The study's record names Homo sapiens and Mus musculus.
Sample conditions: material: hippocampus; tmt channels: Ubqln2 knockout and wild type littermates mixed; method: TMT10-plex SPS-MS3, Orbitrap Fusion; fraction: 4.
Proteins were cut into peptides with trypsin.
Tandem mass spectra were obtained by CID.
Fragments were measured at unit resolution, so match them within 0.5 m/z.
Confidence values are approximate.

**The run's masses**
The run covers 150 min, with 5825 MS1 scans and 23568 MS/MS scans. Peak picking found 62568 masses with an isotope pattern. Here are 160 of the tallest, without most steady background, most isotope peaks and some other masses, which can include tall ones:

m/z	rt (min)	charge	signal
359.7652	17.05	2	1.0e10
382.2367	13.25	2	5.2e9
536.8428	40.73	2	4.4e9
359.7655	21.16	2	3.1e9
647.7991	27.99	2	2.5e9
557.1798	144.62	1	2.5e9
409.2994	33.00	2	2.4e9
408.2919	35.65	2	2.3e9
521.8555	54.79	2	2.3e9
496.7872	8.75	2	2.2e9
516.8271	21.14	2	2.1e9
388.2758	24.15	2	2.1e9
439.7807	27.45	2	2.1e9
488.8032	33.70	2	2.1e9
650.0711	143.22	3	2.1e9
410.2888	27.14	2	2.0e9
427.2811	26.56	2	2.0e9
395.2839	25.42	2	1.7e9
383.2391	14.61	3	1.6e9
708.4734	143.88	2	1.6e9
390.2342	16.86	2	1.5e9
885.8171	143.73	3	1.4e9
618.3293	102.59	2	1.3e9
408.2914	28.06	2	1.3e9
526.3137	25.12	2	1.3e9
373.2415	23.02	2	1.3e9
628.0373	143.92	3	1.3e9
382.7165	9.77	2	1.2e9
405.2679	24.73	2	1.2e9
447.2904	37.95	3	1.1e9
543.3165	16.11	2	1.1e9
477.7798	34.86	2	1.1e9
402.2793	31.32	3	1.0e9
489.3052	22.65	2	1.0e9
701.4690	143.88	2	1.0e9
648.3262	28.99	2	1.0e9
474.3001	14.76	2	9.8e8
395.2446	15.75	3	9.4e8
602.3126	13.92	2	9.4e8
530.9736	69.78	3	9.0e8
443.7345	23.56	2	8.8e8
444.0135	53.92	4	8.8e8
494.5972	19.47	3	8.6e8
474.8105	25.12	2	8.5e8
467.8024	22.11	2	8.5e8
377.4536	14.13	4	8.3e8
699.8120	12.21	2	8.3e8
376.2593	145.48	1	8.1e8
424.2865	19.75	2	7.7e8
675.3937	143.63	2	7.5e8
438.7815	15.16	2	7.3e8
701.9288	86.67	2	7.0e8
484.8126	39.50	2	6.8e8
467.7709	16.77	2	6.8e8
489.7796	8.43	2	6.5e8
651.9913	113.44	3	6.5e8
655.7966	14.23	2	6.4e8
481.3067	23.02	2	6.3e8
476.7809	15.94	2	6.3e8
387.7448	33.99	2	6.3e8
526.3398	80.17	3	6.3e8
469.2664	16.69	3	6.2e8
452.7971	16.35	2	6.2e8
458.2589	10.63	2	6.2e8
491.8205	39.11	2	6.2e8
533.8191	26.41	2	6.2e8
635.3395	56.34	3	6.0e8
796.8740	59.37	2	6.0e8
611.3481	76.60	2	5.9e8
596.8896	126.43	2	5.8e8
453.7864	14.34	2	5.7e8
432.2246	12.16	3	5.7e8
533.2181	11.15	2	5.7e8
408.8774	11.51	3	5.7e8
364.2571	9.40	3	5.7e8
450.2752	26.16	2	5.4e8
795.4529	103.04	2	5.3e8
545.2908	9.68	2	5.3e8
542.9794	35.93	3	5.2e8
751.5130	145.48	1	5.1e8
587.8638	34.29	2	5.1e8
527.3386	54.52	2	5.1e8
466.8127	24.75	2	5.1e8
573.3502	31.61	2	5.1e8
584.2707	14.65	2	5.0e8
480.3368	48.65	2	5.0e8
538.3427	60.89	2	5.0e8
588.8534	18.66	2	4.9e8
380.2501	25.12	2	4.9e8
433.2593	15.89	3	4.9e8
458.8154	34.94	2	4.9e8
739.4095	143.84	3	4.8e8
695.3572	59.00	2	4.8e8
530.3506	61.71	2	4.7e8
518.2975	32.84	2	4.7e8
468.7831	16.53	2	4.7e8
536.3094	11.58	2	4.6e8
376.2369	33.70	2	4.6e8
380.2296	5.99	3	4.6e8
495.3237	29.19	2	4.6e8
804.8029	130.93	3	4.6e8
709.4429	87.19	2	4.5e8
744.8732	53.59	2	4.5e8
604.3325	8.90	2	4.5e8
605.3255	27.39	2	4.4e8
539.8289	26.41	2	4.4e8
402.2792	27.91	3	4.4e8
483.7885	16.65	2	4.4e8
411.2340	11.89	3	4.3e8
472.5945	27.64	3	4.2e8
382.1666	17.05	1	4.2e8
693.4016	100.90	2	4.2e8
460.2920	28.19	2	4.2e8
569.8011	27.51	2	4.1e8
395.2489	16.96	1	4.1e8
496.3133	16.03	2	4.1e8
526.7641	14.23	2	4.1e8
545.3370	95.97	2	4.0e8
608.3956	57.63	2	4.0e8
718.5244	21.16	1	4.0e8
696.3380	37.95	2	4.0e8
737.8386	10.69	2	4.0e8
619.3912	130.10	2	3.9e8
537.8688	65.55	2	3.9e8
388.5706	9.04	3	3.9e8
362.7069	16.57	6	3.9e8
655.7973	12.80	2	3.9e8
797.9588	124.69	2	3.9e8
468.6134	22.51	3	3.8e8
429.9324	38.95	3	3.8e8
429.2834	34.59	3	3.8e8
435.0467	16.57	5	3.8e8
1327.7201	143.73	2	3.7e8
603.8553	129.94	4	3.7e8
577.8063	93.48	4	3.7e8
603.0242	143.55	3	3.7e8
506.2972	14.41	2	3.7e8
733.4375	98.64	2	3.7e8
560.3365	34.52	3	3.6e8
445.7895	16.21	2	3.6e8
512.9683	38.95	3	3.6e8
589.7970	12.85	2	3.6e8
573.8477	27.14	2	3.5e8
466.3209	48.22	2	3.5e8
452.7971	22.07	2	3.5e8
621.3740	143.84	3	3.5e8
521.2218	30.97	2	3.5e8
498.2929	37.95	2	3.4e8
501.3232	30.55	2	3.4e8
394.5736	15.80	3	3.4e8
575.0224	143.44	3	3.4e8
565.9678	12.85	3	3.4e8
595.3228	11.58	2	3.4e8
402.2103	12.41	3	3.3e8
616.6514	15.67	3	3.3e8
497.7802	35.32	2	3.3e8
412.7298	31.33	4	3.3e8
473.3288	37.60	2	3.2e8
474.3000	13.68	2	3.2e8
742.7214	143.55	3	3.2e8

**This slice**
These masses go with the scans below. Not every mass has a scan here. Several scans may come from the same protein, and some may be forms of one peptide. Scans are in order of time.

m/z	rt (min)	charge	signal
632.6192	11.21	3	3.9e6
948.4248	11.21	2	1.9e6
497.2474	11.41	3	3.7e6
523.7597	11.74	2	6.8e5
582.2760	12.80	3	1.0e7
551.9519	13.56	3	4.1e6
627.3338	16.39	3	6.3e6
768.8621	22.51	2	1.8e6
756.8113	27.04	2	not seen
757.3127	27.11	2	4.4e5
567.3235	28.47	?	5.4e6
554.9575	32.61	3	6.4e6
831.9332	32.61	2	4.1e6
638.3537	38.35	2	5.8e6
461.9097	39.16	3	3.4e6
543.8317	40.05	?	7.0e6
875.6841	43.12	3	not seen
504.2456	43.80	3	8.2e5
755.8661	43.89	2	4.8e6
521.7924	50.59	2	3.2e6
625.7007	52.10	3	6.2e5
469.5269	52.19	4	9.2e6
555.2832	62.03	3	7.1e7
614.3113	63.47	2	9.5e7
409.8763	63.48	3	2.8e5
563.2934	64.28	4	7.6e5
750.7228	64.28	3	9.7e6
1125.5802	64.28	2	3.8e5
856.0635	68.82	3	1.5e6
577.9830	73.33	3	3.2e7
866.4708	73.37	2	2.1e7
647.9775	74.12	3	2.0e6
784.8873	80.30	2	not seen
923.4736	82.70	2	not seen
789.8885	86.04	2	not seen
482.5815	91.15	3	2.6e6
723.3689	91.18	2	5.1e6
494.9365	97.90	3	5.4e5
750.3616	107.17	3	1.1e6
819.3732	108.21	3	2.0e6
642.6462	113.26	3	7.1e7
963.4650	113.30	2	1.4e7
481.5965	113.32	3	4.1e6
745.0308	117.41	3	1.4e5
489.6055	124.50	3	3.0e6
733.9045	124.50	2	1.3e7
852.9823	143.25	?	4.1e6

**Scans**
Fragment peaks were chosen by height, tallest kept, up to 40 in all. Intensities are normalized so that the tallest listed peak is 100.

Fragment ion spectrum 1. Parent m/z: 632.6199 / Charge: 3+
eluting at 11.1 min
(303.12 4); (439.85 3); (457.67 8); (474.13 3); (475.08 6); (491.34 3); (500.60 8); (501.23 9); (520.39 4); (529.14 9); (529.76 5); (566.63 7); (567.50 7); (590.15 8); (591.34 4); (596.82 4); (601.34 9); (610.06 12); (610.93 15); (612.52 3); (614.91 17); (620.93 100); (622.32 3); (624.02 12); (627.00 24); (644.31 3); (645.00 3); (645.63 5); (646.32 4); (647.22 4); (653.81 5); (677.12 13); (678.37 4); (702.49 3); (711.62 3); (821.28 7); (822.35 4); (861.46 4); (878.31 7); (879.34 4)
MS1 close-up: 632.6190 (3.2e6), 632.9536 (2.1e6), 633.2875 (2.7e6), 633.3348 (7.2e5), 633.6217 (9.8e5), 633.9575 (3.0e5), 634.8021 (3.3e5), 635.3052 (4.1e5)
Plausible peptides:
1. [TMT6plex]-VDDSPSTSGGSSDGDQR (probable, 90%)
From: Ubiquitin-conjugating enzyme E2 E2 (Ube2e2, Q91W82)
What each peak is: 677.12 (y6); 610.06 (b11++); 601.34 (b11-H2O++); 529.14 (b9-H2O++); 590.15 (y5); 500.60 (b8-H2O++); 821.28 (y8); 878.31 (y9); 475.08 (y4); 653.81 (b12++); 303.12 (y2); 879.34 (y9 M+1); 591.34 (y5 M+1); 822.35 (y8 M+1); 646.32 (b4); 439.85 (y9++)

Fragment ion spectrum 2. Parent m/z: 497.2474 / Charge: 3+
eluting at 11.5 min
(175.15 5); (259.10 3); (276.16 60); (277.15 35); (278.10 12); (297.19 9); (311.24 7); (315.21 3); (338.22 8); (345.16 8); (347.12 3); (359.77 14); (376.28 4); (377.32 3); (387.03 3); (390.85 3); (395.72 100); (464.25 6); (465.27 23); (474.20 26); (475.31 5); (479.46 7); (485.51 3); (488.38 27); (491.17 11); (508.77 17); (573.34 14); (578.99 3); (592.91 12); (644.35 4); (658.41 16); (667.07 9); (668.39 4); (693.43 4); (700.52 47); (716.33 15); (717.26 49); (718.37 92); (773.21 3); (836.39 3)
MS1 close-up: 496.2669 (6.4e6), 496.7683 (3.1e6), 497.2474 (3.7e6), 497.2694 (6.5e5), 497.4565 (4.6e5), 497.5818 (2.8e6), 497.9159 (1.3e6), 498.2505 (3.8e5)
Plausible peptides:
1. [TMT6plex]-DSSRDPEPAMR (secure, 99%)
From: ADP-ribosylation factor GTPase-activating protein 3 (Arfgap3, Q9D8S3)
What each peak is: 395.72 (b5++); 700.52 (y6); 474.20 (y4); 508.77 (b7++); 658.41 (b10++ or b4-NH3); 573.34 (y10++); 592.91 (b9++); 491.17 (a3); 345.16 (b1); 338.22 (b4++); 175.15 (y1); 475.31 (y4 M+1)

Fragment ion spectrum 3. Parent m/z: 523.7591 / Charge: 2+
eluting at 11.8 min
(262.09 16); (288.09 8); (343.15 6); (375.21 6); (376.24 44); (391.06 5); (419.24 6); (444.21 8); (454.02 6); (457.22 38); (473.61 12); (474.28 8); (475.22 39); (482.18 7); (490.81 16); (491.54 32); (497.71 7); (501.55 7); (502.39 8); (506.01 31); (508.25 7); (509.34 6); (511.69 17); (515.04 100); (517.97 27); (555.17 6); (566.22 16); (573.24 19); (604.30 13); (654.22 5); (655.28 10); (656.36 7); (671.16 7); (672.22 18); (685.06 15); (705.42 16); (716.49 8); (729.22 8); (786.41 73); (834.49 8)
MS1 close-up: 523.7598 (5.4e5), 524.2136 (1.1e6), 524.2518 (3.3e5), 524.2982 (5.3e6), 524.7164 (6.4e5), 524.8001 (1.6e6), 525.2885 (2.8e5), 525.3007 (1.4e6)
Plausible peptides: no peptide assigned

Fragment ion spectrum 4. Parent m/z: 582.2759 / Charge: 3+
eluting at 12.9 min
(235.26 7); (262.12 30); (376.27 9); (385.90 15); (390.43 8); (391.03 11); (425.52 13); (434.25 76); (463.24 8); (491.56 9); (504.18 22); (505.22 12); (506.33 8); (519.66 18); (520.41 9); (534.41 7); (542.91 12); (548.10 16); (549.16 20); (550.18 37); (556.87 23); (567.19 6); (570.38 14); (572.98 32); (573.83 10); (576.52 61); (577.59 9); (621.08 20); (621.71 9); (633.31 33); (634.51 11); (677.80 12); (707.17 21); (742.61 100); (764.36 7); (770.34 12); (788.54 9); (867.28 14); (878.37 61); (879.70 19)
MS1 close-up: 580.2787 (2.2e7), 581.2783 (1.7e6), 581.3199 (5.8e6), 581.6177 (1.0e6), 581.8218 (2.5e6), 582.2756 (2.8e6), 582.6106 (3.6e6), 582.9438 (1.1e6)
Plausible peptides:
1. [TMT6plex]-C[Carbamidomethyl]TSEGNPHELESR (secure, 99%)
From: Striatin-4 (Strn4, P58404)
What each peak is: 742.61 (b11++); 434.25 (y7++); 878.37 (b6); 576.52 (precursor-H2O+++); 550.18 (a3); 633.31 (y5); 262.12 (y2); 556.87 (b8++); 504.18 (y4); 707.17 (b4); 519.66 (y9++); 385.90 (y6++); 867.28 (y7); 770.34 (y6); 677.80 (b10++); 391.03 (y3); 621.71 (b9++); 491.56 (y8++); 463.24 (a2); 764.36 (b5)

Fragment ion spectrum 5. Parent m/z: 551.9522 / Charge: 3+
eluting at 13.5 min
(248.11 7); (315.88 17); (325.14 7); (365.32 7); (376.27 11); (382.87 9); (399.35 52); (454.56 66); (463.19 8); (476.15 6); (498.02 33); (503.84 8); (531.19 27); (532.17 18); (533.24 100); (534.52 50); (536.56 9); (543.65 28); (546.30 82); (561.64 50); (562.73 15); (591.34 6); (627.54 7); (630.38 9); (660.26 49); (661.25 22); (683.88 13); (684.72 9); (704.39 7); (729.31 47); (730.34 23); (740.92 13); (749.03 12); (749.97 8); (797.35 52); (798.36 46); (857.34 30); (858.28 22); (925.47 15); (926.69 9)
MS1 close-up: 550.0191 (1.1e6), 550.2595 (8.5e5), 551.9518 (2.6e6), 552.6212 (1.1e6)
Plausible peptides:
1. [TMT6plex]-SSEPVQHEENIR (secure, 99%)
From: Tight junction protein 2 (Tjp2, Q9Z0U1)
What each peak is: 533.24 (b3); 399.35 (y6++); 797.35 (y6); 561.64 (y9++); 660.26 (y5); 729.31 (b5); 498.02 (b7++); 857.34 (b6); 531.19 (y4); 730.34 (b5 M+1); 661.25 (y5 M+1); 925.47 (y7); 683.88 (b10++); 376.27 (a2); 630.38 (b4); 463.19 (y7++); 503.84 (y8-H2O++); 365.32 (b5++)

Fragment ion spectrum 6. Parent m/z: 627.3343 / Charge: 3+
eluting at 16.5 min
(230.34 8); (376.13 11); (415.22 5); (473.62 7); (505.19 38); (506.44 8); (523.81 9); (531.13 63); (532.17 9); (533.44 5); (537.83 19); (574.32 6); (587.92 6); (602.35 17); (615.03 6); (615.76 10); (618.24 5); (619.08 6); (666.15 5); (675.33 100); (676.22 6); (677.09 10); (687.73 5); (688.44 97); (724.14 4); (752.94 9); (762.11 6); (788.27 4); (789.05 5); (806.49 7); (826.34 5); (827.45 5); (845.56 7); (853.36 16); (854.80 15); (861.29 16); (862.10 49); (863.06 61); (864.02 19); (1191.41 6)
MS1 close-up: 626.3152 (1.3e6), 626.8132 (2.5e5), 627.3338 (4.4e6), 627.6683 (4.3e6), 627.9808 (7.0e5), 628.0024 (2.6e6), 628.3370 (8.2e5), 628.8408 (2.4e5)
Plausible peptides:
1. [TMT6plex]-GEDGK[TMT6plex]EEGDEK[TMT6plex] (secure, 99%)
From: High mobility group nucleosome-binding domain-containing protein 5 (Hmgn5, Q9JL35)
What each peak is: 675.33 (y8++); 688.44 (b9++); 531.13 (b3); 505.19 (y2); 537.83 (b6++); 602.35 (b7++); 376.13 (y1); 677.09 (y4); 532.17 (b3 M+1); 752.94 (b10++); 806.49 (y5)

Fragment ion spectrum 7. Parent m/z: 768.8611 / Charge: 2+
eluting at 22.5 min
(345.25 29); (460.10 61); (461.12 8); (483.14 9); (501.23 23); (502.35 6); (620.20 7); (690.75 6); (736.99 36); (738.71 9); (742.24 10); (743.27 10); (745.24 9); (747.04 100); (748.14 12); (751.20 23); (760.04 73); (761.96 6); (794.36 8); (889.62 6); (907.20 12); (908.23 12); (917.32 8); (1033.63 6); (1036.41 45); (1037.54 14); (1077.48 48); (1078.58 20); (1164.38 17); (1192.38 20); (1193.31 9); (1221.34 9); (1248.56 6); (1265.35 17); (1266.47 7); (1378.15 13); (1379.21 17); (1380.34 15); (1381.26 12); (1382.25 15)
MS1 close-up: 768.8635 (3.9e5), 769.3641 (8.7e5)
Plausible peptides:
1. [TMT6plex]-DDC[Carbamidomethyl]SSLEQTPR (secure, 99%)
From: Serine/threonine-protein kinase LMTK1 (Aatk, Q80YE4)
What each peak is: 760.04 (precursor-H2O++); 460.10 (b2); 1077.48 (y9); 1036.41 (b7); 345.25 (b1); 501.23 (y4); 1192.38 (y10); 1078.58 (y9 M+1); 1265.35 (b9); 1164.38 (b8); 1037.54 (b7 M+1); 907.20 (b6); 1193.31 (y10 M+1); 483.14 (y4-H2O); 461.12 (b2 M+1); 917.32 (y8); 794.36 (b5); 1266.47 (b9 M+1); 620.20 (b3); 502.35 (y4 M+1); 1248.56 (b9-NH3)

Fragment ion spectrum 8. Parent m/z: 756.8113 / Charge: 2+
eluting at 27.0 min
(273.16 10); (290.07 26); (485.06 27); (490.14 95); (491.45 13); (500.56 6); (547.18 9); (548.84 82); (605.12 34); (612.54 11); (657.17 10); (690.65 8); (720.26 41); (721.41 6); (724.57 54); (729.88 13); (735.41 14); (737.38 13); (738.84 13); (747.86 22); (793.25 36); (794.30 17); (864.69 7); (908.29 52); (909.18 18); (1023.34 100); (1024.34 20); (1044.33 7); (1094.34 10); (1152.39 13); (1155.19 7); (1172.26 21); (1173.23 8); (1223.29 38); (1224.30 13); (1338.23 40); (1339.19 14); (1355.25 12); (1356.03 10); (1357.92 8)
Plausible peptides:
1. [TMT6plex]-MEGMDDDAEDR (secure, 99%)
From: Tight junction protein 2 (Tjp2, Q9Z0U1)
What each peak is: 1023.34 (y9); 490.14 (y4 or b2); 908.29 (b6); 720.26 (y6); 1223.29 (b9); 793.25 (b5); 605.12 (y5); 290.07 (y2); 747.86 (precursor-H2O++); 1024.34 (y9 M+1); 909.18 (b6 M+1); 794.30 (b5 M+1); 1224.30 (b9 M+1); 1152.39 (y10); 1094.34 (b8); 547.18 (b3); 721.41 (y6 M+1)

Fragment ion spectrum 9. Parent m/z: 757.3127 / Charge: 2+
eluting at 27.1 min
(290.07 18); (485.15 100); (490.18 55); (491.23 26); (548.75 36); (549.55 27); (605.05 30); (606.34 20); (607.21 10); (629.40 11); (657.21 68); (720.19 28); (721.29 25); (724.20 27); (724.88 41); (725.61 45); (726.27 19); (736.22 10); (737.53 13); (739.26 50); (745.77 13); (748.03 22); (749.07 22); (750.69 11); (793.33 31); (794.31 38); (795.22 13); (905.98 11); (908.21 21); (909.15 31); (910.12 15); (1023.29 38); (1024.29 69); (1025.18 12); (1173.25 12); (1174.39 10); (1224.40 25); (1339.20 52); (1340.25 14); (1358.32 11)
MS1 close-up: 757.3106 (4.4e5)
Plausible peptides:
1. [TMT6plex]-MEGMDDDAEDR picked at isotope +1 (secure, 98%)
From: Tight junction protein 2 (Tjp2, Q9Z0U1)
What each peak is: 490.18 (y4 or b2); 1023.29 (y9); 793.33 (b5); 605.05 (y5); 720.19 (y6); 748.03 (precursor-H2O++); 908.21 (b6); 290.07 (y2)

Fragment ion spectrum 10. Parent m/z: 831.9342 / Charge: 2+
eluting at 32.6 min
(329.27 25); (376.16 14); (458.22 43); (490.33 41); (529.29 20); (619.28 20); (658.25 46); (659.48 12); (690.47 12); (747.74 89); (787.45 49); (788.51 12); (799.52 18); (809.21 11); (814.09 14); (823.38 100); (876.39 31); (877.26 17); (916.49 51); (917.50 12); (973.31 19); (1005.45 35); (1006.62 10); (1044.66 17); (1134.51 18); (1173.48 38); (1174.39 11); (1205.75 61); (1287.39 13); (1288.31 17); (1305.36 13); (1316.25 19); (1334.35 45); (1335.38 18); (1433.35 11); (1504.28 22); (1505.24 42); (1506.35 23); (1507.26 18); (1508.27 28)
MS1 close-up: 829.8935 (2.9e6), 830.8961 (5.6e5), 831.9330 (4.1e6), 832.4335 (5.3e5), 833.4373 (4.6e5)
Plausible peptides:
1. [TMT6plex]-VEAEEEGAENK[TMT6plex] (secure, 99%)
From: High mobility group nucleosome-binding domain-containing protein 5 (Hmgn5, Q9JL35)
What each peak is: 1205.75 (y9); 916.49 (b6); 787.45 (b5); 658.25 (b4); 1334.35 (y10); 458.22 (b2); 490.33 (y2); 1173.48 (b9); 1005.45 (y7); 876.39 (y6); 329.27 (b1); 529.29 (b3); 619.28 (y3); 973.31 (b7); 1335.38 (y10 M+1); 1134.51 (y8); 877.26 (y6 M+1); 1044.66 (b8); 376.16 (y1); 1287.39 (b10); 788.51 (b5 M+1); 917.50 (b6 M+1); 690.47 (y4); 1174.39 (b9 M+1); 1006.62 (y7 M+1)

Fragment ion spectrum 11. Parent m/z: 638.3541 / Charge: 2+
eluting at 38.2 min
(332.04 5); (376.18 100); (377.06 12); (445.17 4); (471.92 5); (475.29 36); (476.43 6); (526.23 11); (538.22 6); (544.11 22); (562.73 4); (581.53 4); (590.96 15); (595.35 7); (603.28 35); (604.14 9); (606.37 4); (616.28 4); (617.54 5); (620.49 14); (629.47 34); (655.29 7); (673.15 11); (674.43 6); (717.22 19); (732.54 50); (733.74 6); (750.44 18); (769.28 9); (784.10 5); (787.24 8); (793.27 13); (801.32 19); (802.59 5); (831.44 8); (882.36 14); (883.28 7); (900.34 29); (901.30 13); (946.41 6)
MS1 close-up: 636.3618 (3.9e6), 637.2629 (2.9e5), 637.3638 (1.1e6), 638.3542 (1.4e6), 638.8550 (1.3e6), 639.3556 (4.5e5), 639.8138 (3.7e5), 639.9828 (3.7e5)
Plausible peptides:
1. LSEDVEQVK[TMT6plex] (secure, 99%)
From: Syntaxin-1B (Stx1b, P61264)
What each peak is: 376.18 (y1); 732.54 (y4); 475.29 (y2); 603.28 (y3); 629.47 (precursor-H2O++); 900.34 (b8); 544.11 (b5); 801.32 (b7); 882.36 (b8-H2O); 901.30 (b8 M+1); 377.06 (y1 M+1); 526.23 (b5-H2O); 673.15 (b6); 604.14 (y3 M+1); 831.44 (y5); 655.29 (b6-H2O); 538.22 (y7++); 476.43 (y2 M+1); 733.74 (y4 M+1); 946.41 (y6); 445.17 (b4)

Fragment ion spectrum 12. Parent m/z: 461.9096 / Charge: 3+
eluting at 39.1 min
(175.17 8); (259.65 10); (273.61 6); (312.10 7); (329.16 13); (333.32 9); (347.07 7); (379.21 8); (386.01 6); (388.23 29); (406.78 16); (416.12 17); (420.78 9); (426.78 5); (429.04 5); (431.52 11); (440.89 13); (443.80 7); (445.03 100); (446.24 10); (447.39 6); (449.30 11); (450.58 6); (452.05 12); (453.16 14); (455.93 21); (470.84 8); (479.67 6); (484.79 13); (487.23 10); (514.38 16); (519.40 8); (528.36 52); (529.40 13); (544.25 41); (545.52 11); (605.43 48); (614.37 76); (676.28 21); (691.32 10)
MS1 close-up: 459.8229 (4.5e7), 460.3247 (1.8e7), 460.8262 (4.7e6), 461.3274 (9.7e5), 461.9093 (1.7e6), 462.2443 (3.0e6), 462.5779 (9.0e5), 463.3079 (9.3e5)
Plausible peptides:
1. [TMT6plex]-RC[Carbamidomethyl]FFGASPGR (secure, 99%)
From: Protein kinase C gamma type (Prkcg, P63318)
What each peak is: 528.36 (b7++); 605.43 (b9++); 544.25 (y6); 455.93 (precursor-H2O+++); 676.28 (b3-NH3); 416.12 (y4); 484.79 (b6++); 329.16 (y3); 449.30 (b5++); 487.23 (y5); 691.32 (y7); 420.78 (b4++); 519.40 (b7-H2O++); 175.17 (y1); 312.10 (y3-NH3); 347.07 (b3++); 273.61 (b2++)

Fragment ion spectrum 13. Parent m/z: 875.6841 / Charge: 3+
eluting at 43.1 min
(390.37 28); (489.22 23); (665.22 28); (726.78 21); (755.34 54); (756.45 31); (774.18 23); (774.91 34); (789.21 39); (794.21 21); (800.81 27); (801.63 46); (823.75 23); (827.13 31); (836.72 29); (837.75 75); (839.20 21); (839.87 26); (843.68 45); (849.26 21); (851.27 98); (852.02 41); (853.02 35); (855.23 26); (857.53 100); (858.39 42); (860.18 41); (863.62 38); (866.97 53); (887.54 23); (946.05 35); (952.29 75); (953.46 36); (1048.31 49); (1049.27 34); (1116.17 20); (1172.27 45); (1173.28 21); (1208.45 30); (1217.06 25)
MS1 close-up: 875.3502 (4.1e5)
Plausible peptides:
1. [TMT6plex]-C[Carbamidomethyl]VN[Deamidated]GQC[Carbamidomethyl]VC[Carbamidomethyl]DEGYTGEDC[Carbamidomethyl]SQR picked at isotope +1 (favoured, 75%)
From: Tenascin (Tnc, Q80YX1), if the peptide is right
What each peak is: 851.27 (y7); 952.29 (y8); 755.34 (b11++); 1048.31 (b7); 1172.27 (y10); 789.21 (b5 or y13++); 953.46 (y8 M+1); 1049.27 (b7 M+1); 1208.45 (b8); 836.72 (b12++); 665.22 (y5); 489.22 (b2); 887.54 (b13++); 726.78 (b10++); 794.21 (y6); 1173.28 (y10 M+1)

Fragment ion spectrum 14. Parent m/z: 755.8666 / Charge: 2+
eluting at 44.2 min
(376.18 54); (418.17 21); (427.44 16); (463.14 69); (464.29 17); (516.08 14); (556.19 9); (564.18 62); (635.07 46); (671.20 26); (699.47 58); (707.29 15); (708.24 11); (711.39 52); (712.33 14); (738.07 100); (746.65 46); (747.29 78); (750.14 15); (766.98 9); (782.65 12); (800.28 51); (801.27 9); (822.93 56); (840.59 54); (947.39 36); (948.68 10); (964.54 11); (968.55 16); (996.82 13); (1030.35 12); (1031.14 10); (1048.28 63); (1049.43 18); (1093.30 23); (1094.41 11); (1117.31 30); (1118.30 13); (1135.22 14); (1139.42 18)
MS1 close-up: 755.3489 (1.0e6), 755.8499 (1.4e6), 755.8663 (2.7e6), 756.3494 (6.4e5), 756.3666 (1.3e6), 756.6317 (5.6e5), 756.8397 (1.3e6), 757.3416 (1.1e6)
Plausible peptides:
1. [Acetyl]-AEEGNQEFTSK[TMT6plex] (secure, 99%)
From: Swi5-dependent recombination DNA repair protein 1 homolog (Sfr1, Q8BP27)
What each peak is: 463.14 (y2); 1048.28 (b9); 564.18 (y3); 699.47 (y10++); 840.59 (y5); 376.18 (y1); 711.39 (y4); 800.28 (b7); 635.07 (y9++); 746.65 (precursor-H2O++); 947.39 (b8); 1117.31 (b10-H2O); 671.20 (b6); 1139.42 (y8); 1049.43 (b9 M+1); 464.29 (y2 M+1); 968.55 (y6); 712.33 (y4 M+1); 1135.22 (b10); 1118.30 (b10-H2O M+1); 1030.35 (b9-H2O); 801.27 (b7 M+1)

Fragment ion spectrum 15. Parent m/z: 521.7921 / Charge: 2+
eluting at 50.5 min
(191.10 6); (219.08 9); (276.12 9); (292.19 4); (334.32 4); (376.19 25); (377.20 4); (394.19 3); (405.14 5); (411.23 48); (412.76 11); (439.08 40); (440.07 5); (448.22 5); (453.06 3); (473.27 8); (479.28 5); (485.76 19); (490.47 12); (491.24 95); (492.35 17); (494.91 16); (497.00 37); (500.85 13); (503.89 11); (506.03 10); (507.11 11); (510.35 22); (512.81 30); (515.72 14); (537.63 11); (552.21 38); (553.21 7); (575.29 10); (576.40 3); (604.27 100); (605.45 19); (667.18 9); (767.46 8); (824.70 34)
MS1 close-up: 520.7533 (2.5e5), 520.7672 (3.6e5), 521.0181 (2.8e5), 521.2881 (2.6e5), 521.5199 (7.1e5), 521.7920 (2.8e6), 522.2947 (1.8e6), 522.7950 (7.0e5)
Plausible peptides:
1. FAGYIDK[TMT6plex] (secure, 99%)
From: Neurofilament heavy polypeptide (Nefh, P19246)
What each peak is: 604.27 (y3); 491.24 (y2); 439.08 (b4); 552.21 (b5); 512.81 (precursor-H2O++); 376.19 (y1); 605.45 (y3 M+1); 492.35 (y2 M+1); 412.76 (y5++); 667.18 (b6); 276.12 (b3); 219.08 (b2); 767.46 (y4); 473.27 (y2-H2O); 553.21 (b5 M+1); 191.10 (a2); 448.22 (y6++); 440.07 (b4 M+1); 377.20 (y1 M+1)

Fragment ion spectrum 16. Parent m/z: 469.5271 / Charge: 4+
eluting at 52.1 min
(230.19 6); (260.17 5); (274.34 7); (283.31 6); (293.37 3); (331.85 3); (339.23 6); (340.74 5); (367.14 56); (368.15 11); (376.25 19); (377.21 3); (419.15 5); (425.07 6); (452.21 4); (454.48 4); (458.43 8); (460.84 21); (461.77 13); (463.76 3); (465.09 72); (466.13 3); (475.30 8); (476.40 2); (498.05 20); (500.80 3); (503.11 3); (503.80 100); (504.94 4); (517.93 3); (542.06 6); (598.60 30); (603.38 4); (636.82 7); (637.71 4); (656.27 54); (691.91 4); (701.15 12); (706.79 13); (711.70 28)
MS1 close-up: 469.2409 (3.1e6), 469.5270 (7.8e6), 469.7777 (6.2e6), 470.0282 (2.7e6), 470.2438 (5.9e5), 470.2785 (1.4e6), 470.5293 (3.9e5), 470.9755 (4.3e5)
Plausible peptides:
1. [TMT6plex]-HPTDIRPPEQVK[TMT6plex] (secure, 99%)
From: Neurofilament heavy polypeptide (Nefh, P19246)
What each peak is: 503.80 (y11+++); 465.09 (precursor-H2O++++); 367.14 (b1); 656.27 (y9++); 598.60 (y8++); 376.25 (y1); 706.79 (y10++); 701.15 (b10++); 368.15 (b1 M+1); 475.30 (y2 or b6++); 636.82 (b9++); 339.23 (a1); 603.38 (y3); 377.21 (y1 M+1); 463.76 (y6++)

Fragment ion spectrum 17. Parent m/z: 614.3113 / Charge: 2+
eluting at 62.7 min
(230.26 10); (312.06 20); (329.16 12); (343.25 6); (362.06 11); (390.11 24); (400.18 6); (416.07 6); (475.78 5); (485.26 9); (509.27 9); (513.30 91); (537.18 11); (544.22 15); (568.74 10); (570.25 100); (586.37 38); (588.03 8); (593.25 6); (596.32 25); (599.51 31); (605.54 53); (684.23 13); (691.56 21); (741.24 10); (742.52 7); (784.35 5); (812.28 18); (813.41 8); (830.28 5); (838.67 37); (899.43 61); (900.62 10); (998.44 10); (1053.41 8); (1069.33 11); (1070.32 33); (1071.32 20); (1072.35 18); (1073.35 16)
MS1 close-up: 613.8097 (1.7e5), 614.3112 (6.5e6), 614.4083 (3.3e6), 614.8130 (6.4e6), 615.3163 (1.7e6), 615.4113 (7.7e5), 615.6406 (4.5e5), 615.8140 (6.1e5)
Compared with scan 12, this peptide measures about 156.10 Da lighter. The peaks in common include that scan's y3, y4 and y6.
Plausible peptides:
1. [TMT6plex]-C[Carbamidomethyl]FFGASPGR (secure, 99%)
From: Protein kinase C gamma type (Prkcg, P63318)
What each peak is: 899.43 (b6); 605.54 (precursor-H2O++); 838.67 (y8); 390.11 (b1); 312.06 (y3-NH3); 812.28 (b5); 544.22 (y6); 684.23 (b3); 329.16 (y3); 537.18 (b2); 362.06 (a1); 900.62 (b6 M+1); 741.24 (b4); 509.27 (a2); 813.41 (b5 M+1); 1053.41 (b8); 416.07 (y4); 784.35 (a5)

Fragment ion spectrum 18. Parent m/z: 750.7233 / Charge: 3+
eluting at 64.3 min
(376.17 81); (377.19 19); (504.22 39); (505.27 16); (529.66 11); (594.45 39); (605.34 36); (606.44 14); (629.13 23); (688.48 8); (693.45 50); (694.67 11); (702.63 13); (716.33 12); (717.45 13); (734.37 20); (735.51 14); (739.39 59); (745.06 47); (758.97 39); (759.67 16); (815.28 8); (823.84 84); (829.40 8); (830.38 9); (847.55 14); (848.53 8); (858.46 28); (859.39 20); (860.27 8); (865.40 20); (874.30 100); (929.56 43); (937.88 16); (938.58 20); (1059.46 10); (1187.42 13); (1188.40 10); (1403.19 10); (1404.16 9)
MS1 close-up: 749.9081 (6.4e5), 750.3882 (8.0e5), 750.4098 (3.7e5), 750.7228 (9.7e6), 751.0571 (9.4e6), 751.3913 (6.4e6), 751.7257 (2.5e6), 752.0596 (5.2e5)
Plausible peptides:
1. [TMT6plex]-AESQNVAEESELETQK[TMT6plex] (secure, 99%)
From: WD repeat-containing protein 44 (Wdr44, Q6NVE8)
What each peak is: 874.30 (b14++); 823.84 (b13++); 376.17 (y1); 693.45 (b11-H2O++); 745.06 (precursor-H2O+++); 929.56 (b7); 504.22 (y2); 758.97 (b12++); 594.45 (b9++); 605.34 (y3); 858.46 (b6); 734.37 (y4); 377.19 (y1 M+1); 505.27 (y2 M+1); 937.88 (b15++); 606.44 (y3 M+1); 847.55 (y5); 717.45 (y4-NH3); 702.63 (b11++); 1187.42 (b9); 716.33 (y4-H2O); 529.66 (b8++); 1188.40 (b9 M+1); 830.38 (y5-NH3 or a6); 829.40 (y5-H2O); 848.53 (y5 M+1)

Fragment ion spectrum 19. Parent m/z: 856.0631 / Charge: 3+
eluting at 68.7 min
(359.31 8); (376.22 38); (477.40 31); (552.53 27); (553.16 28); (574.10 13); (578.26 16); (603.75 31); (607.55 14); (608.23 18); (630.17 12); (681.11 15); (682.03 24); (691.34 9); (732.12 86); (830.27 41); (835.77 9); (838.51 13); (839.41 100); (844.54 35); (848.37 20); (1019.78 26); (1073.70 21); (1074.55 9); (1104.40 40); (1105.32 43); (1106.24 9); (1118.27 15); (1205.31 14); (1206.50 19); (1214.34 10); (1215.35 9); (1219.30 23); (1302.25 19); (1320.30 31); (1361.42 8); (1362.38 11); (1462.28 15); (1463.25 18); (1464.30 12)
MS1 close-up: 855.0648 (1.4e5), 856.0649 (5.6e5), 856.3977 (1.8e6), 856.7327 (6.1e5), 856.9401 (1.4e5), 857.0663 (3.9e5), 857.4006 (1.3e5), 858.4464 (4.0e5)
Plausible peptides:
1. [TMT6plex]-EPSSPGTDDVFTPGSSDSPSSQR (probable, 90%)
From: Sodium/hydrogen exchanger 1 (Slc9a1, Q61165)
What each peak is: 732.12 (b12++); 1104.40 (y11 or y22++); 603.75 (y12++); 477.40 (y4); 553.16 (y11++); 681.11 (b11++); 1205.31 (y12); 574.10 (y5); 630.17 (b4); 1214.34 (b10); 1215.35 (b10 M+1); 1361.42 (b11); 359.31 (b1)

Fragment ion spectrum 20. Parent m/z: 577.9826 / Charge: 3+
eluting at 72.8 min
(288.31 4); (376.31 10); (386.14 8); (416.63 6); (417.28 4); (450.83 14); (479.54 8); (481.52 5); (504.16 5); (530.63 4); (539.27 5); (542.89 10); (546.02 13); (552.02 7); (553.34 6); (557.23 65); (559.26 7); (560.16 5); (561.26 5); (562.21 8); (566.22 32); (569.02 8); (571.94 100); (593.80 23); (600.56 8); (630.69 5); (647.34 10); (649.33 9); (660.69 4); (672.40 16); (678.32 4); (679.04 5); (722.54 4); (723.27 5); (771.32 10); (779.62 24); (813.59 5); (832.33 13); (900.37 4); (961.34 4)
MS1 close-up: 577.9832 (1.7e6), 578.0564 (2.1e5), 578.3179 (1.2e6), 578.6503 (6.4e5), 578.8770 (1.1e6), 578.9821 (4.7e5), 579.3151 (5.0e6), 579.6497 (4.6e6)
Plausible peptides:
1. [TMT6plex]-ETVIVEGQTEEIR (secure, 99%)
From: Neurofilament heavy polypeptide (Nefh, P19246)
What each peak is: 571.94 (precursor-H2O+++); 779.62 (b12++); 593.80 (b9++); 672.40 (b4); 450.83 (b6++); 546.02 (y4); 832.33 (y7); 771.32 (b5); 647.34 (y5); 649.33 (b10-H2O++); 386.14 (b5++); 479.54 (b7++); 559.26 (b3); 416.63 (y7++); 961.34 (y8); 900.37 (b6); 288.31 (y2); 530.63 (y9++)

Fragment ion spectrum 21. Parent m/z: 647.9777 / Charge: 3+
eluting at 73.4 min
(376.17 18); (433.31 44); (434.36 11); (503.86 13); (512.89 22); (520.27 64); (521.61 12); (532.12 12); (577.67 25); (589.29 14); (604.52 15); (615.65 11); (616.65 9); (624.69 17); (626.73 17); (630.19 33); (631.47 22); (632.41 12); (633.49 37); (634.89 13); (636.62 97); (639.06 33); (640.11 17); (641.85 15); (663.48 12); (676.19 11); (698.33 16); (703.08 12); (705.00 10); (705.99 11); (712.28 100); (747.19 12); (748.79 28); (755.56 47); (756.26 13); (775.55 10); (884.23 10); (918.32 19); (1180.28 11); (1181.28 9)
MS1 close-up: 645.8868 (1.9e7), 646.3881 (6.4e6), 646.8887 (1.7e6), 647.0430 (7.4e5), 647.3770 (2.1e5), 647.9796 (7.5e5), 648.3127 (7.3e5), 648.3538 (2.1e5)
Plausible peptides:
1. TTTNEELEDM[Oxidation]LESGK[TMT6plex] (secure, 99%)
From: Syntaxin-1B (Stx1b, P61264)
What each peak is: 712.28 (b12++); 520.27 (y3); 755.56 (b13++); 433.31 (y2); 633.49 (y9++); 577.67 (y8++); 512.89 (y7++); 918.32 (b8); 376.17 (y1); 698.33 (y10++); 434.36 (y2 M+1); 1180.28 (b10); 676.19 (b6); 1181.28 (b10 M+1)

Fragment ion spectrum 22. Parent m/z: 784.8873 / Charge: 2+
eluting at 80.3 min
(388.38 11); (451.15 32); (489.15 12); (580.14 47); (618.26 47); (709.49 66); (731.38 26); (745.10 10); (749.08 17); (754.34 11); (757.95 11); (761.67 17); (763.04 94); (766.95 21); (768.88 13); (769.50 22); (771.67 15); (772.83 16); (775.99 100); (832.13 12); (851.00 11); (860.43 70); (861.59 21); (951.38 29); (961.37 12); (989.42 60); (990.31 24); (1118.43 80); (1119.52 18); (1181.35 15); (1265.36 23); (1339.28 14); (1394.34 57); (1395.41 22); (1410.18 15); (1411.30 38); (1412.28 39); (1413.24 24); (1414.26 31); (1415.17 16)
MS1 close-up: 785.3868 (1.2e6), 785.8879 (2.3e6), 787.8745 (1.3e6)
Plausible peptides:
1. [TMT6plex]-GTTELEEEFER (secure, 99%)
From: Serine/threonine-protein kinase LMTK1 (Aatk, Q80YE4)
What each peak is: 775.99 (precursor-H2O++); 1118.43 (b8); 860.43 (b6); 709.49 (y5); 989.42 (b7); 580.14 (y4); 618.26 (b4); 451.15 (y3); 951.38 (y7); 731.38 (b5); 990.31 (b7 M+1); 861.59 (b6 M+1); 1119.52 (b8 M+1); 1181.35 (y9); 489.15 (b3)

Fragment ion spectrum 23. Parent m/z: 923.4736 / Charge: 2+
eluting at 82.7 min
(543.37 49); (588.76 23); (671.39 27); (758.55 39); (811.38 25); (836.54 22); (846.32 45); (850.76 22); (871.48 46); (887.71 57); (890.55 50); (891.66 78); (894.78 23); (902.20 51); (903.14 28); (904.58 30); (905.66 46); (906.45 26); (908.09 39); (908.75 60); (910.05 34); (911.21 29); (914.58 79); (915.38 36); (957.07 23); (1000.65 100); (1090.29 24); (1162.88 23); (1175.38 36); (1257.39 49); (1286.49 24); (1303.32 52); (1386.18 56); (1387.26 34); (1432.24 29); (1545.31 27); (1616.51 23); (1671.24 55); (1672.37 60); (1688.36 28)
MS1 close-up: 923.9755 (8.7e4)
Plausible peptides:
1. [TMT6plex]-AIEQSIEQEEGLN[Deamidated]R (favoured, 65%)
2. [TMT6plex]-AIEQSIEQ[Deamidated]EEGLNR (outside chance, 30%)
From: Syntaxin-1B (Stx1b, P61264)
What each peak is (top candidate): 1000.65 (b7); 914.58 (precursor-H2O++); 1303.32 (y11); 543.37 (b3); 1257.39 (b9); 871.48 (b6); 846.32 (y7); 758.55 (b5); 1175.38 (y10); 671.39 (b4); 1286.49 (y11-NH3); 588.76 (y10++)

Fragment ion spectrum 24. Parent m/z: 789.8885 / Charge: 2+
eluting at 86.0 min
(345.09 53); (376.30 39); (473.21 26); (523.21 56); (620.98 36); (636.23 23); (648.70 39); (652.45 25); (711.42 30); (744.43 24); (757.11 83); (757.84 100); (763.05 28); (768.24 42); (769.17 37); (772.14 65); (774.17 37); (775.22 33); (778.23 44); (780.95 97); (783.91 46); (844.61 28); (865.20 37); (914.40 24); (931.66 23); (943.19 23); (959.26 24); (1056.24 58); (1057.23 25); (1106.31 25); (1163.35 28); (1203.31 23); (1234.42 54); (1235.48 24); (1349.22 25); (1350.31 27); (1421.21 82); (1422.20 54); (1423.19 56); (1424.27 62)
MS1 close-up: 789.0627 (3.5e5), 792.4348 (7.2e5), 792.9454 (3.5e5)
Plausible peptides:
1. [TMT6plex]-DAGYC[Carbamidomethyl]MEFK[TMT6plex] (secure, 99%)
From: Somatomedin-B and thrombospondin type-1 domain-containing protein (Sbspon, Q3UPR9)
What each peak is: 780.95 (precursor-H2O++); 1056.24 (b7); 523.21 (y2); 1234.42 (y8); 345.09 (b1); 778.23 (b5-H2O); 376.30 (y1); 1163.35 (y7); 473.21 (b3); 652.45 (y3); 1057.23 (b7 M+1); 1106.31 (y6); 1235.48 (y8 M+1); 943.19 (y5); 636.23 (b4); 1203.31 (b8)

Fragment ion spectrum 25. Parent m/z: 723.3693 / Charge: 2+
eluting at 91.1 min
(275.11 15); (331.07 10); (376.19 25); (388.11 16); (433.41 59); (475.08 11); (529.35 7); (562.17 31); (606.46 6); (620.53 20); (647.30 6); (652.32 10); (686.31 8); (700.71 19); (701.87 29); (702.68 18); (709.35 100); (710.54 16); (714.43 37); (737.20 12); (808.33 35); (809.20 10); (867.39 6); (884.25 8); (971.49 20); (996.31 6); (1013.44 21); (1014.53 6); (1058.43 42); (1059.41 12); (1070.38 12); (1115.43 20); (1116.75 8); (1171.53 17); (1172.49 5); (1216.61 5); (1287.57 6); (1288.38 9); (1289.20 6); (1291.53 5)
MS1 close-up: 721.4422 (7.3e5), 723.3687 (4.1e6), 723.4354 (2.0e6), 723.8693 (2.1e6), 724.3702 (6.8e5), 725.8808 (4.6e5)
Plausible peptides:
1. NC[Carbamidomethyl]ISYVFEGK[TMT6plex] (secure, 99%)
From: Myotubularin-related protein 5 (Sbf1, Q6ZPE2)
What each peak is: 709.35 (y4); 433.41 (y2); 1058.43 (y7); 714.43 (precursor-H2O++); 808.33 (y5); 562.17 (y3); 376.19 (y1); 1013.44 (b8); 971.49 (y6); 1171.53 (y8); 388.11 (b3); 710.54 (y4 M+1); 275.11 (b2); 1059.41 (y7 M+1); 1070.38 (b9); 737.20 (b6); 475.08 (b4); 809.20 (y5 M+1); 884.25 (b7); 1014.53 (b8 M+1); 867.39 (b7-NH3); 996.31 (b8-NH3); 1172.49 (y8 M+1)

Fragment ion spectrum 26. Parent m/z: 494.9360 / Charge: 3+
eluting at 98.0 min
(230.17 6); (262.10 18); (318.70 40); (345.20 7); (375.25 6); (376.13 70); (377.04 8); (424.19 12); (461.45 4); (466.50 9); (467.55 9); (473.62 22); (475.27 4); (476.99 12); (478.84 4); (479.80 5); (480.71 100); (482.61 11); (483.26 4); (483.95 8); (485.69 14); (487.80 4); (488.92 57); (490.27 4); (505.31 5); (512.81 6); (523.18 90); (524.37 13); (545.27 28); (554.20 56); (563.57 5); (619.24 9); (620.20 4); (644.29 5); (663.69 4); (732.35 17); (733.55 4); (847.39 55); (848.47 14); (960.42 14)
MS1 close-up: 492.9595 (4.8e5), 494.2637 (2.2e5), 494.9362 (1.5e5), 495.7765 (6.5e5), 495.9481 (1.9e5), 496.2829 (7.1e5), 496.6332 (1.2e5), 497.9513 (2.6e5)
Plausible peptides:
1. [TMT6plex]-EEMLDIM[Oxidation]K[TMT6plex] (secure, 99%)
From: Kv channel-interacting protein 4 (Kcnip4, Q6PHZ8) (or a close relative)
What each peak is: 480.71 (b6++); 523.18 (y2); 376.13 (y1 or y4++); 488.92 (precursor-H2O+++); 554.20 (b7++); 847.39 (b5); 318.70 (y3++); 545.27 (b7-H2O++); 262.10 (y2++); 732.35 (b4); 848.47 (b5 M+1); 960.42 (b6); 524.37 (y2 M+1); 619.24 (b3); 505.31 (y2-H2O); 620.20 (b3 M+1); 733.55 (b4 M+1)

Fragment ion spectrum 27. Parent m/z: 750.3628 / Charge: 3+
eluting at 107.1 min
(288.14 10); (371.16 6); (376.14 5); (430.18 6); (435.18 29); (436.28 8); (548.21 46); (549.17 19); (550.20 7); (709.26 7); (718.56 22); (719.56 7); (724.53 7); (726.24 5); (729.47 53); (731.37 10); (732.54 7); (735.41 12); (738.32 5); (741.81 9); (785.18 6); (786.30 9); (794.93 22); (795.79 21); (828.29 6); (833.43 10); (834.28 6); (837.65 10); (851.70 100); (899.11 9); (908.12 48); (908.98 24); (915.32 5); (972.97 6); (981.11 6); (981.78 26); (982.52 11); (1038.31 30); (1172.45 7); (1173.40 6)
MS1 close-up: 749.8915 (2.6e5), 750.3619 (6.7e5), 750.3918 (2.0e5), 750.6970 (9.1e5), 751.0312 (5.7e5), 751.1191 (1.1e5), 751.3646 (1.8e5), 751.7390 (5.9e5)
Plausible peptides:
1. [TMT6plex]-VTPEEEEEDEDGIIM[Oxidation]IR (secure, 99%)
From: Sodium/hydrogen exchanger 1 (Slc9a1, Q61165)
What each peak is: 851.70 (b13++); 908.12 (b14++); 548.21 (y4); 1038.31 (b16++); 435.18 (y3); 981.78 (b15++); 718.56 (y6); 794.93 (b12++); 549.17 (y4 M+1); 288.14 (y2); 833.43 (y7); 899.11 (b14-H2O++); 786.30 (b12-H2O++ or b12-NH3++); 436.28 (y3 M+1); 719.56 (y6 M+1); 709.26 (b10++); 1172.45 (b8); 430.18 (b2); 1173.40 (b8 M+1); 834.28 (y7 M+1)

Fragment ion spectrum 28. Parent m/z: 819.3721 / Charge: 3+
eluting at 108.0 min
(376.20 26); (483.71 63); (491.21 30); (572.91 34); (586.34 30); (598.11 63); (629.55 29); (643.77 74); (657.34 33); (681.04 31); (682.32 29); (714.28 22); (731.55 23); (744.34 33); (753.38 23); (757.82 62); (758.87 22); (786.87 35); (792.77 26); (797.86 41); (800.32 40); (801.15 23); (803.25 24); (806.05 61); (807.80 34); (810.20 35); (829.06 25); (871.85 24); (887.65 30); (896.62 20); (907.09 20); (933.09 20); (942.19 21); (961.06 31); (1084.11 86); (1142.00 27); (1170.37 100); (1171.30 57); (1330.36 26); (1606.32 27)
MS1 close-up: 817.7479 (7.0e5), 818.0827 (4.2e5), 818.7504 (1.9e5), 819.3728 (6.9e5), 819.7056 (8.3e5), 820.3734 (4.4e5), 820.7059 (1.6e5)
Plausible peptides:
1. [TMT6plex]-SVVAAGHDC[Carbamidomethyl]C[Carbamidomethyl]PMLFNYDDR (secure, 99%)
From: Actin-related protein 2/3 complex subunit 1A (Arpc1a, Q9R0Q6)
What each peak is: 1170.37 (y9); 1084.11 (b17++); 643.77 (b10++); 483.71 (b8++); 757.82 (b12++); 1171.30 (y9 M+1); 657.34 (b5); 681.04 (y17+++); 586.34 (b4); 887.65 (b14++); 682.32 (y5); 1330.36 (y10); 829.06 (y6); 871.85 (y13++); 803.25 (y12++); 714.28 (b6 or y18+++); 942.19 (y7)

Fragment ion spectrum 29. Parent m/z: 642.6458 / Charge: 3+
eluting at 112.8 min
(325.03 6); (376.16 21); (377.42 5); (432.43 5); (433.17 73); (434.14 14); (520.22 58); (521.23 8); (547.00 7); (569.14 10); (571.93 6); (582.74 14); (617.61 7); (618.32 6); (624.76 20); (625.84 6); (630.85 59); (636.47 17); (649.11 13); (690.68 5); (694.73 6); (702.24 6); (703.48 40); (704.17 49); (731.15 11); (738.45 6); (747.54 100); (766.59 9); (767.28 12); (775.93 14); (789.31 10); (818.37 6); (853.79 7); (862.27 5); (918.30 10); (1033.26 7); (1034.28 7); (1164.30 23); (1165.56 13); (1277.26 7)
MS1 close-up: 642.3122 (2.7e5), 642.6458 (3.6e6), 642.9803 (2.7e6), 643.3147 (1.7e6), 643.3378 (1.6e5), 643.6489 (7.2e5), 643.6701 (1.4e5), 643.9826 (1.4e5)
Relative to scan 21, the neutral mass is about 16.00 Da lighter. Shared peaks include scan 21's b8, y1, y2 and y3. Moved by the same mass, divided by the ion's charge: that scan's b10 to 1164.30, b12++ to 704.17, b13++ to 747.54, y10++ to 690.68.
Plausible peptides:
1. TTTNEELEDMLESGK[TMT6plex] (secure, 99%)
From: Syntaxin-1B (Stx1b, P61264)
What each peak is: 747.54 (b13++); 433.17 (y2); 520.22 (y3); 704.17 (b12++); 1164.30 (b10); 376.16 (y1); 636.47 (precursor-H2O+++); 582.74 (b10++); 775.93 (b14++); 434.14 (y2 M+1); 649.11 (y4); 918.30 (b8); 569.14 (y8++); 789.31 (b7); 766.59 (b14-H2O++); 521.23 (y3 M+1); 1033.26 (b9); 1277.26 (b11); 547.00 (b5); 325.03 (y4++); 738.45 (b13-H2O++); 694.73 (b12-H2O++); 862.27 (y13++); 690.68 (y10++)

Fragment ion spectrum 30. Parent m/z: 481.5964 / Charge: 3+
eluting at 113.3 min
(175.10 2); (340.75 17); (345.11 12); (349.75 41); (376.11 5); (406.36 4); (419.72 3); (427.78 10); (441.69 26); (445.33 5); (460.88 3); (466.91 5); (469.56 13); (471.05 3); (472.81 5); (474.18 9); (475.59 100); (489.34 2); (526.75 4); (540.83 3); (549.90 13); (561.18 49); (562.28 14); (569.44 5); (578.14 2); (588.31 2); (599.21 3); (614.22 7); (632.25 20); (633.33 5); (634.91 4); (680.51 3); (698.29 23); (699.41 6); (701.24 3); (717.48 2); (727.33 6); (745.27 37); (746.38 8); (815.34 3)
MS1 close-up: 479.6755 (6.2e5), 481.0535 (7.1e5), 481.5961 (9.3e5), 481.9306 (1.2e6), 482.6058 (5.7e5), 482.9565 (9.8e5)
Plausible peptides:
1. [TMT6plex]-DWTIHSWIR (secure, 99%)
From: Small ribosomal subunit protein mS27 (Mrps27, Q8BK72)
What each peak is: 475.59 (precursor-H2O+++); 561.18 (y4); 349.75 (y5++); 745.27 (b4); 441.69 (b5++); 698.29 (y5); 632.25 (b3); 340.75 (y5-H2O++); 562.28 (y4 M+1); 549.90 (y8++); 345.11 (b1); 474.18 (y3); 746.38 (b4 M+1); 614.22 (b3-H2O); 699.41 (y5 M+1); 727.33 (b4-H2O); 633.33 (b3 M+1); 406.36 (y6++); 634.91 (b8++); 578.14 (b7++); 175.10 (y1)

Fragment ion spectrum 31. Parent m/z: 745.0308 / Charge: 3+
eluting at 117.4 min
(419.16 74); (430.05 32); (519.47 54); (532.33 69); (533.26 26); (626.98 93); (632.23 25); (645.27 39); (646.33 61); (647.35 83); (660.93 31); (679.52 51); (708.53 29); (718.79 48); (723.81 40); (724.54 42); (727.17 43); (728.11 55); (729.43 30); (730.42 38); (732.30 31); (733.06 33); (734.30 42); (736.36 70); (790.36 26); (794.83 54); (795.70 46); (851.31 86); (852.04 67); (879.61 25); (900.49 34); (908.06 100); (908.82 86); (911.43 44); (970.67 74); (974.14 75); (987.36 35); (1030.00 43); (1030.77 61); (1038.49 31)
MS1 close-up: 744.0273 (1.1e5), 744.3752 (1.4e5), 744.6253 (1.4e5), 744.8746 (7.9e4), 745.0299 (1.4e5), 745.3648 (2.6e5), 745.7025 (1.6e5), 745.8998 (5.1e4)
Relative to scan 27, this peptide measures about 16.00 Da lighter. Shared peaks include that scan's b12++, b13++ and b14++. Moved by the same mass, divided by the ion's charge: that scan's b16++ to 1030.00, y3 to 419.16, y4 to 532.33.
Plausible peptides:
1. [TMT6plex]-VTPEEEEEDEDGIIMIR (probable, 90%)
From: Sodium/hydrogen exchanger 1 (Slc9a1, Q61165)
What each peak is: 908.06 (b14++); 851.31 (b13++); 419.16 (y3); 532.33 (y4); 794.83 (b12++); 1030.00 (b16++); 645.27 (y5); 708.53 (b10++); 533.26 (y4 M+1)

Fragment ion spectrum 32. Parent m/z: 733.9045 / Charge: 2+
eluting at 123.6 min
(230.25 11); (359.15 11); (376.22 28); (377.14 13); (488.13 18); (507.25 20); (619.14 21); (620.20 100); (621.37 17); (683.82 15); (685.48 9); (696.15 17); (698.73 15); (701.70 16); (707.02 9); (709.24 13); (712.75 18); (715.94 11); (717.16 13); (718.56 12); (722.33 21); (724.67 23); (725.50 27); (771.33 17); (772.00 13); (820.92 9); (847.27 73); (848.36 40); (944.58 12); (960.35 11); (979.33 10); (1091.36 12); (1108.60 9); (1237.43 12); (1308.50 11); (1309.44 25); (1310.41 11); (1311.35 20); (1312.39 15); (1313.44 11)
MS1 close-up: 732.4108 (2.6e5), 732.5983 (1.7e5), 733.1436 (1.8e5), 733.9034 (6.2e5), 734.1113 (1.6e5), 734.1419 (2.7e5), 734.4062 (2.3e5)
Compared with scan 26, this peptide measures about 15.99 Da lighter. Shared peaks include scan 26's b3, b5 and b6. Moved by the same mass: that scan's y2 to 507.25.
Plausible peptides:
1. [TMT6plex]-EEMLDIMK[TMT6plex] (secure, 99%)
From: Kv channel-interacting protein 4 (Kcnip4, Q6PHZ8) (or a close relative)
What each peak is: 620.20 (y3); 847.27 (b5); 848.36 (y5); 376.22 (y1); 724.67 (precursor-H2O++); 619.14 (b3); 507.25 (y2); 488.13 (b2); 621.37 (y3 M+1); 1091.36 (b7); 960.35 (b6); 359.15 (b1 or y1-NH3); 979.33 (y6); 1108.60 (y7)

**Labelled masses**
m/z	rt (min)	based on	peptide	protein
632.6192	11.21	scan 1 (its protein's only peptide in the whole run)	[TMT6plex]-VDDSPSTSGGSSDGDQR	Ube2e2 (rests on one peptide)
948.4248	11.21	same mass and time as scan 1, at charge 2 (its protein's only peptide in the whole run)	[TMT6plex]-VDDSPSTSGGSSDGDQR	Ube2e2 (rests on one peptide)
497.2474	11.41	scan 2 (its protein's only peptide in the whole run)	[TMT6plex]-DSSRDPEPAMR	Arfgap3 (rests on one peptide)
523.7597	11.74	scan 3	unassigned	-
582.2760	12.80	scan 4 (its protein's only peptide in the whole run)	[TMT6plex]-C[Carbamidomethyl]TSEGNPHELESR	Strn4 (rests on one peptide)
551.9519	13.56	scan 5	[TMT6plex]-SSEPVQHEENIR	Tjp2
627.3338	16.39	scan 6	[TMT6plex]-GEDGK[TMT6plex]EEGDEK[TMT6plex]	Hmgn5
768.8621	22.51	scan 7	[TMT6plex]-DDC[Carbamidomethyl]SSLEQTPR	Aatk
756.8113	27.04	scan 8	[TMT6plex]-MEGMDDDAEDR	Tjp2
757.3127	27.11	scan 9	[TMT6plex]-MEGMDDDAEDR picked at isotope +1	Tjp2
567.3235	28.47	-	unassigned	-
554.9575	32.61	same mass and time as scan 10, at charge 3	[TMT6plex]-VEAEEEGAENK[TMT6plex]	Hmgn5
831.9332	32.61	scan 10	[TMT6plex]-VEAEEEGAENK[TMT6plex]	Hmgn5
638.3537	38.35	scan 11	LSEDVEQVK[TMT6plex]	Stx1b
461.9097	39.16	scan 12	[TMT6plex]-RC[Carbamidomethyl]FFGASPGR	Prkcg
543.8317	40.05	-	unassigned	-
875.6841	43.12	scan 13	[TMT6plex]-C[Carbamidomethyl]VN[Deamidated]GQC[Carbamidomethyl]VC[Carbamidomethyl]DEGYTGEDC[Carbamidomethyl]SQR picked at isotope +1 (uncertain)	Tnc, if the peptide is right
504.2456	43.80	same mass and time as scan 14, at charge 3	[Acetyl]-AEEGNQEFTSK[TMT6plex]	Sfr1
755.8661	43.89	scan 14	[Acetyl]-AEEGNQEFTSK[TMT6plex]	Sfr1
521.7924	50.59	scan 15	FAGYIDK[TMT6plex]	Nefh
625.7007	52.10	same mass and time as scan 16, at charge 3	[TMT6plex]-HPTDIRPPEQVK[TMT6plex]	Nefh
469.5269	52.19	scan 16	[TMT6plex]-HPTDIRPPEQVK[TMT6plex]	Nefh
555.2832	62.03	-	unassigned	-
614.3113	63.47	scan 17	[TMT6plex]-C[Carbamidomethyl]FFGASPGR	Prkcg
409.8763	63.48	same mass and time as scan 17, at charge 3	[TMT6plex]-C[Carbamidomethyl]FFGASPGR	Prkcg
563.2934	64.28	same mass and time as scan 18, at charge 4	[TMT6plex]-AESQNVAEESELETQK[TMT6plex]	Wdr44
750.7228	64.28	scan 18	[TMT6plex]-AESQNVAEESELETQK[TMT6plex]	Wdr44
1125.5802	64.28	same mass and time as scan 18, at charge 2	[TMT6plex]-AESQNVAEESELETQK[TMT6plex]	Wdr44
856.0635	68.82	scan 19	[TMT6plex]-EPSSPGTDDVFTPGSSDSPSSQR	Slc9a1
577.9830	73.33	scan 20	[TMT6plex]-ETVIVEGQTEEIR	Nefh
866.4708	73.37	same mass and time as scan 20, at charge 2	[TMT6plex]-ETVIVEGQTEEIR	Nefh
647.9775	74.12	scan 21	TTTNEELEDM[Oxidation]LESGK[TMT6plex]	Stx1b
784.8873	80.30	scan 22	[TMT6plex]-GTTELEEEFER	Aatk
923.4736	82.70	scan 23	[TMT6plex]-AIEQSIEQEEGLN[Deamidated]R (site uncertain)	Stx1b
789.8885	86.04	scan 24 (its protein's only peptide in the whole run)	[TMT6plex]-DAGYC[Carbamidomethyl]MEFK[TMT6plex]	Sbspon (rests on one peptide)
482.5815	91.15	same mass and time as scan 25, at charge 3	NC[Carbamidomethyl]ISYVFEGK[TMT6plex]	Sbf1
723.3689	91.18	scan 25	NC[Carbamidomethyl]ISYVFEGK[TMT6plex]	Sbf1
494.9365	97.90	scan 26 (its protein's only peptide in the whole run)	[TMT6plex]-EEMLDIM[Oxidation]K[TMT6plex]	Kcnip4 (or a close relative) (rests on one peptide)
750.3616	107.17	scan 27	[TMT6plex]-VTPEEEEEDEDGIIM[Oxidation]IR	Slc9a1
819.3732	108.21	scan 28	[TMT6plex]-SVVAAGHDC[Carbamidomethyl]C[Carbamidomethyl]PMLFNYDDR	Arpc1a
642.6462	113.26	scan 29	TTTNEELEDMLESGK[TMT6plex]	Stx1b
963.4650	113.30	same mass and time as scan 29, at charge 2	TTTNEELEDMLESGK[TMT6plex]	Stx1b
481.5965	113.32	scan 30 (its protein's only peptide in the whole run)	[TMT6plex]-DWTIHSWIR	Mrps27 (rests on one peptide)
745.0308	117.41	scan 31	[TMT6plex]-VTPEEEEEDEDGIIMIR	Slc9a1
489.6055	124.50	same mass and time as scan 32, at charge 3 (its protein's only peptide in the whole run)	[TMT6plex]-EEMLDIMK[TMT6plex]	Kcnip4 (or a close relative) (rests on one peptide)
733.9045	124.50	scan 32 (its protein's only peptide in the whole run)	[TMT6plex]-EEMLDIMK[TMT6plex]	Kcnip4 (or a close relative) (rests on one peptide)
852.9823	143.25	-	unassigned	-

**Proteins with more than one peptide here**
- Scans 5, 8 and 9: 2 peptides of Tight junction protein 2 (Tjp2, Q9Z0U1). These scans cover residues 872-882 and 934-945 of its 1167 residues.
- Scans 6 and 10: 2 peptides of High mobility group nucleosome-binding domain-containing protein 5 (Hmgn5, Q9JL35). These scans cover residues 185-195 and 381-391 of its 406 residues.
- Scans 7 and 22: 2 peptides of Serine/threonine-protein kinase LMTK1 (Aatk, Q80YE4). These scans cover residues 403-413 and 706-716 of its 1365 residues.
- Scans 11, 21, 23 and 29: 3 peptides of Syntaxin-1B (Stx1b, P61264). These scans cover residues 46-54, 94-107 and 158-172 of its 288 residues.
- Scans 12 and 17: 2 peptides of Protein kinase C gamma type (Prkcg, P63318). These scans cover residues 336-345 of its 697 residues.
- Scans 15, 16 and 20: 3 peptides of Neurofilament heavy polypeptide (Nefh, P19246). These scans cover residues 106-112, 451-463 and 847-858 of its 1090 residues.
- Scans 19, 27 and 31: 2 peptides of Sodium/hydrogen exchanger 1 (Slc9a1, Q61165). These scans cover residues 754-770 and 773-795 of its 820 residues.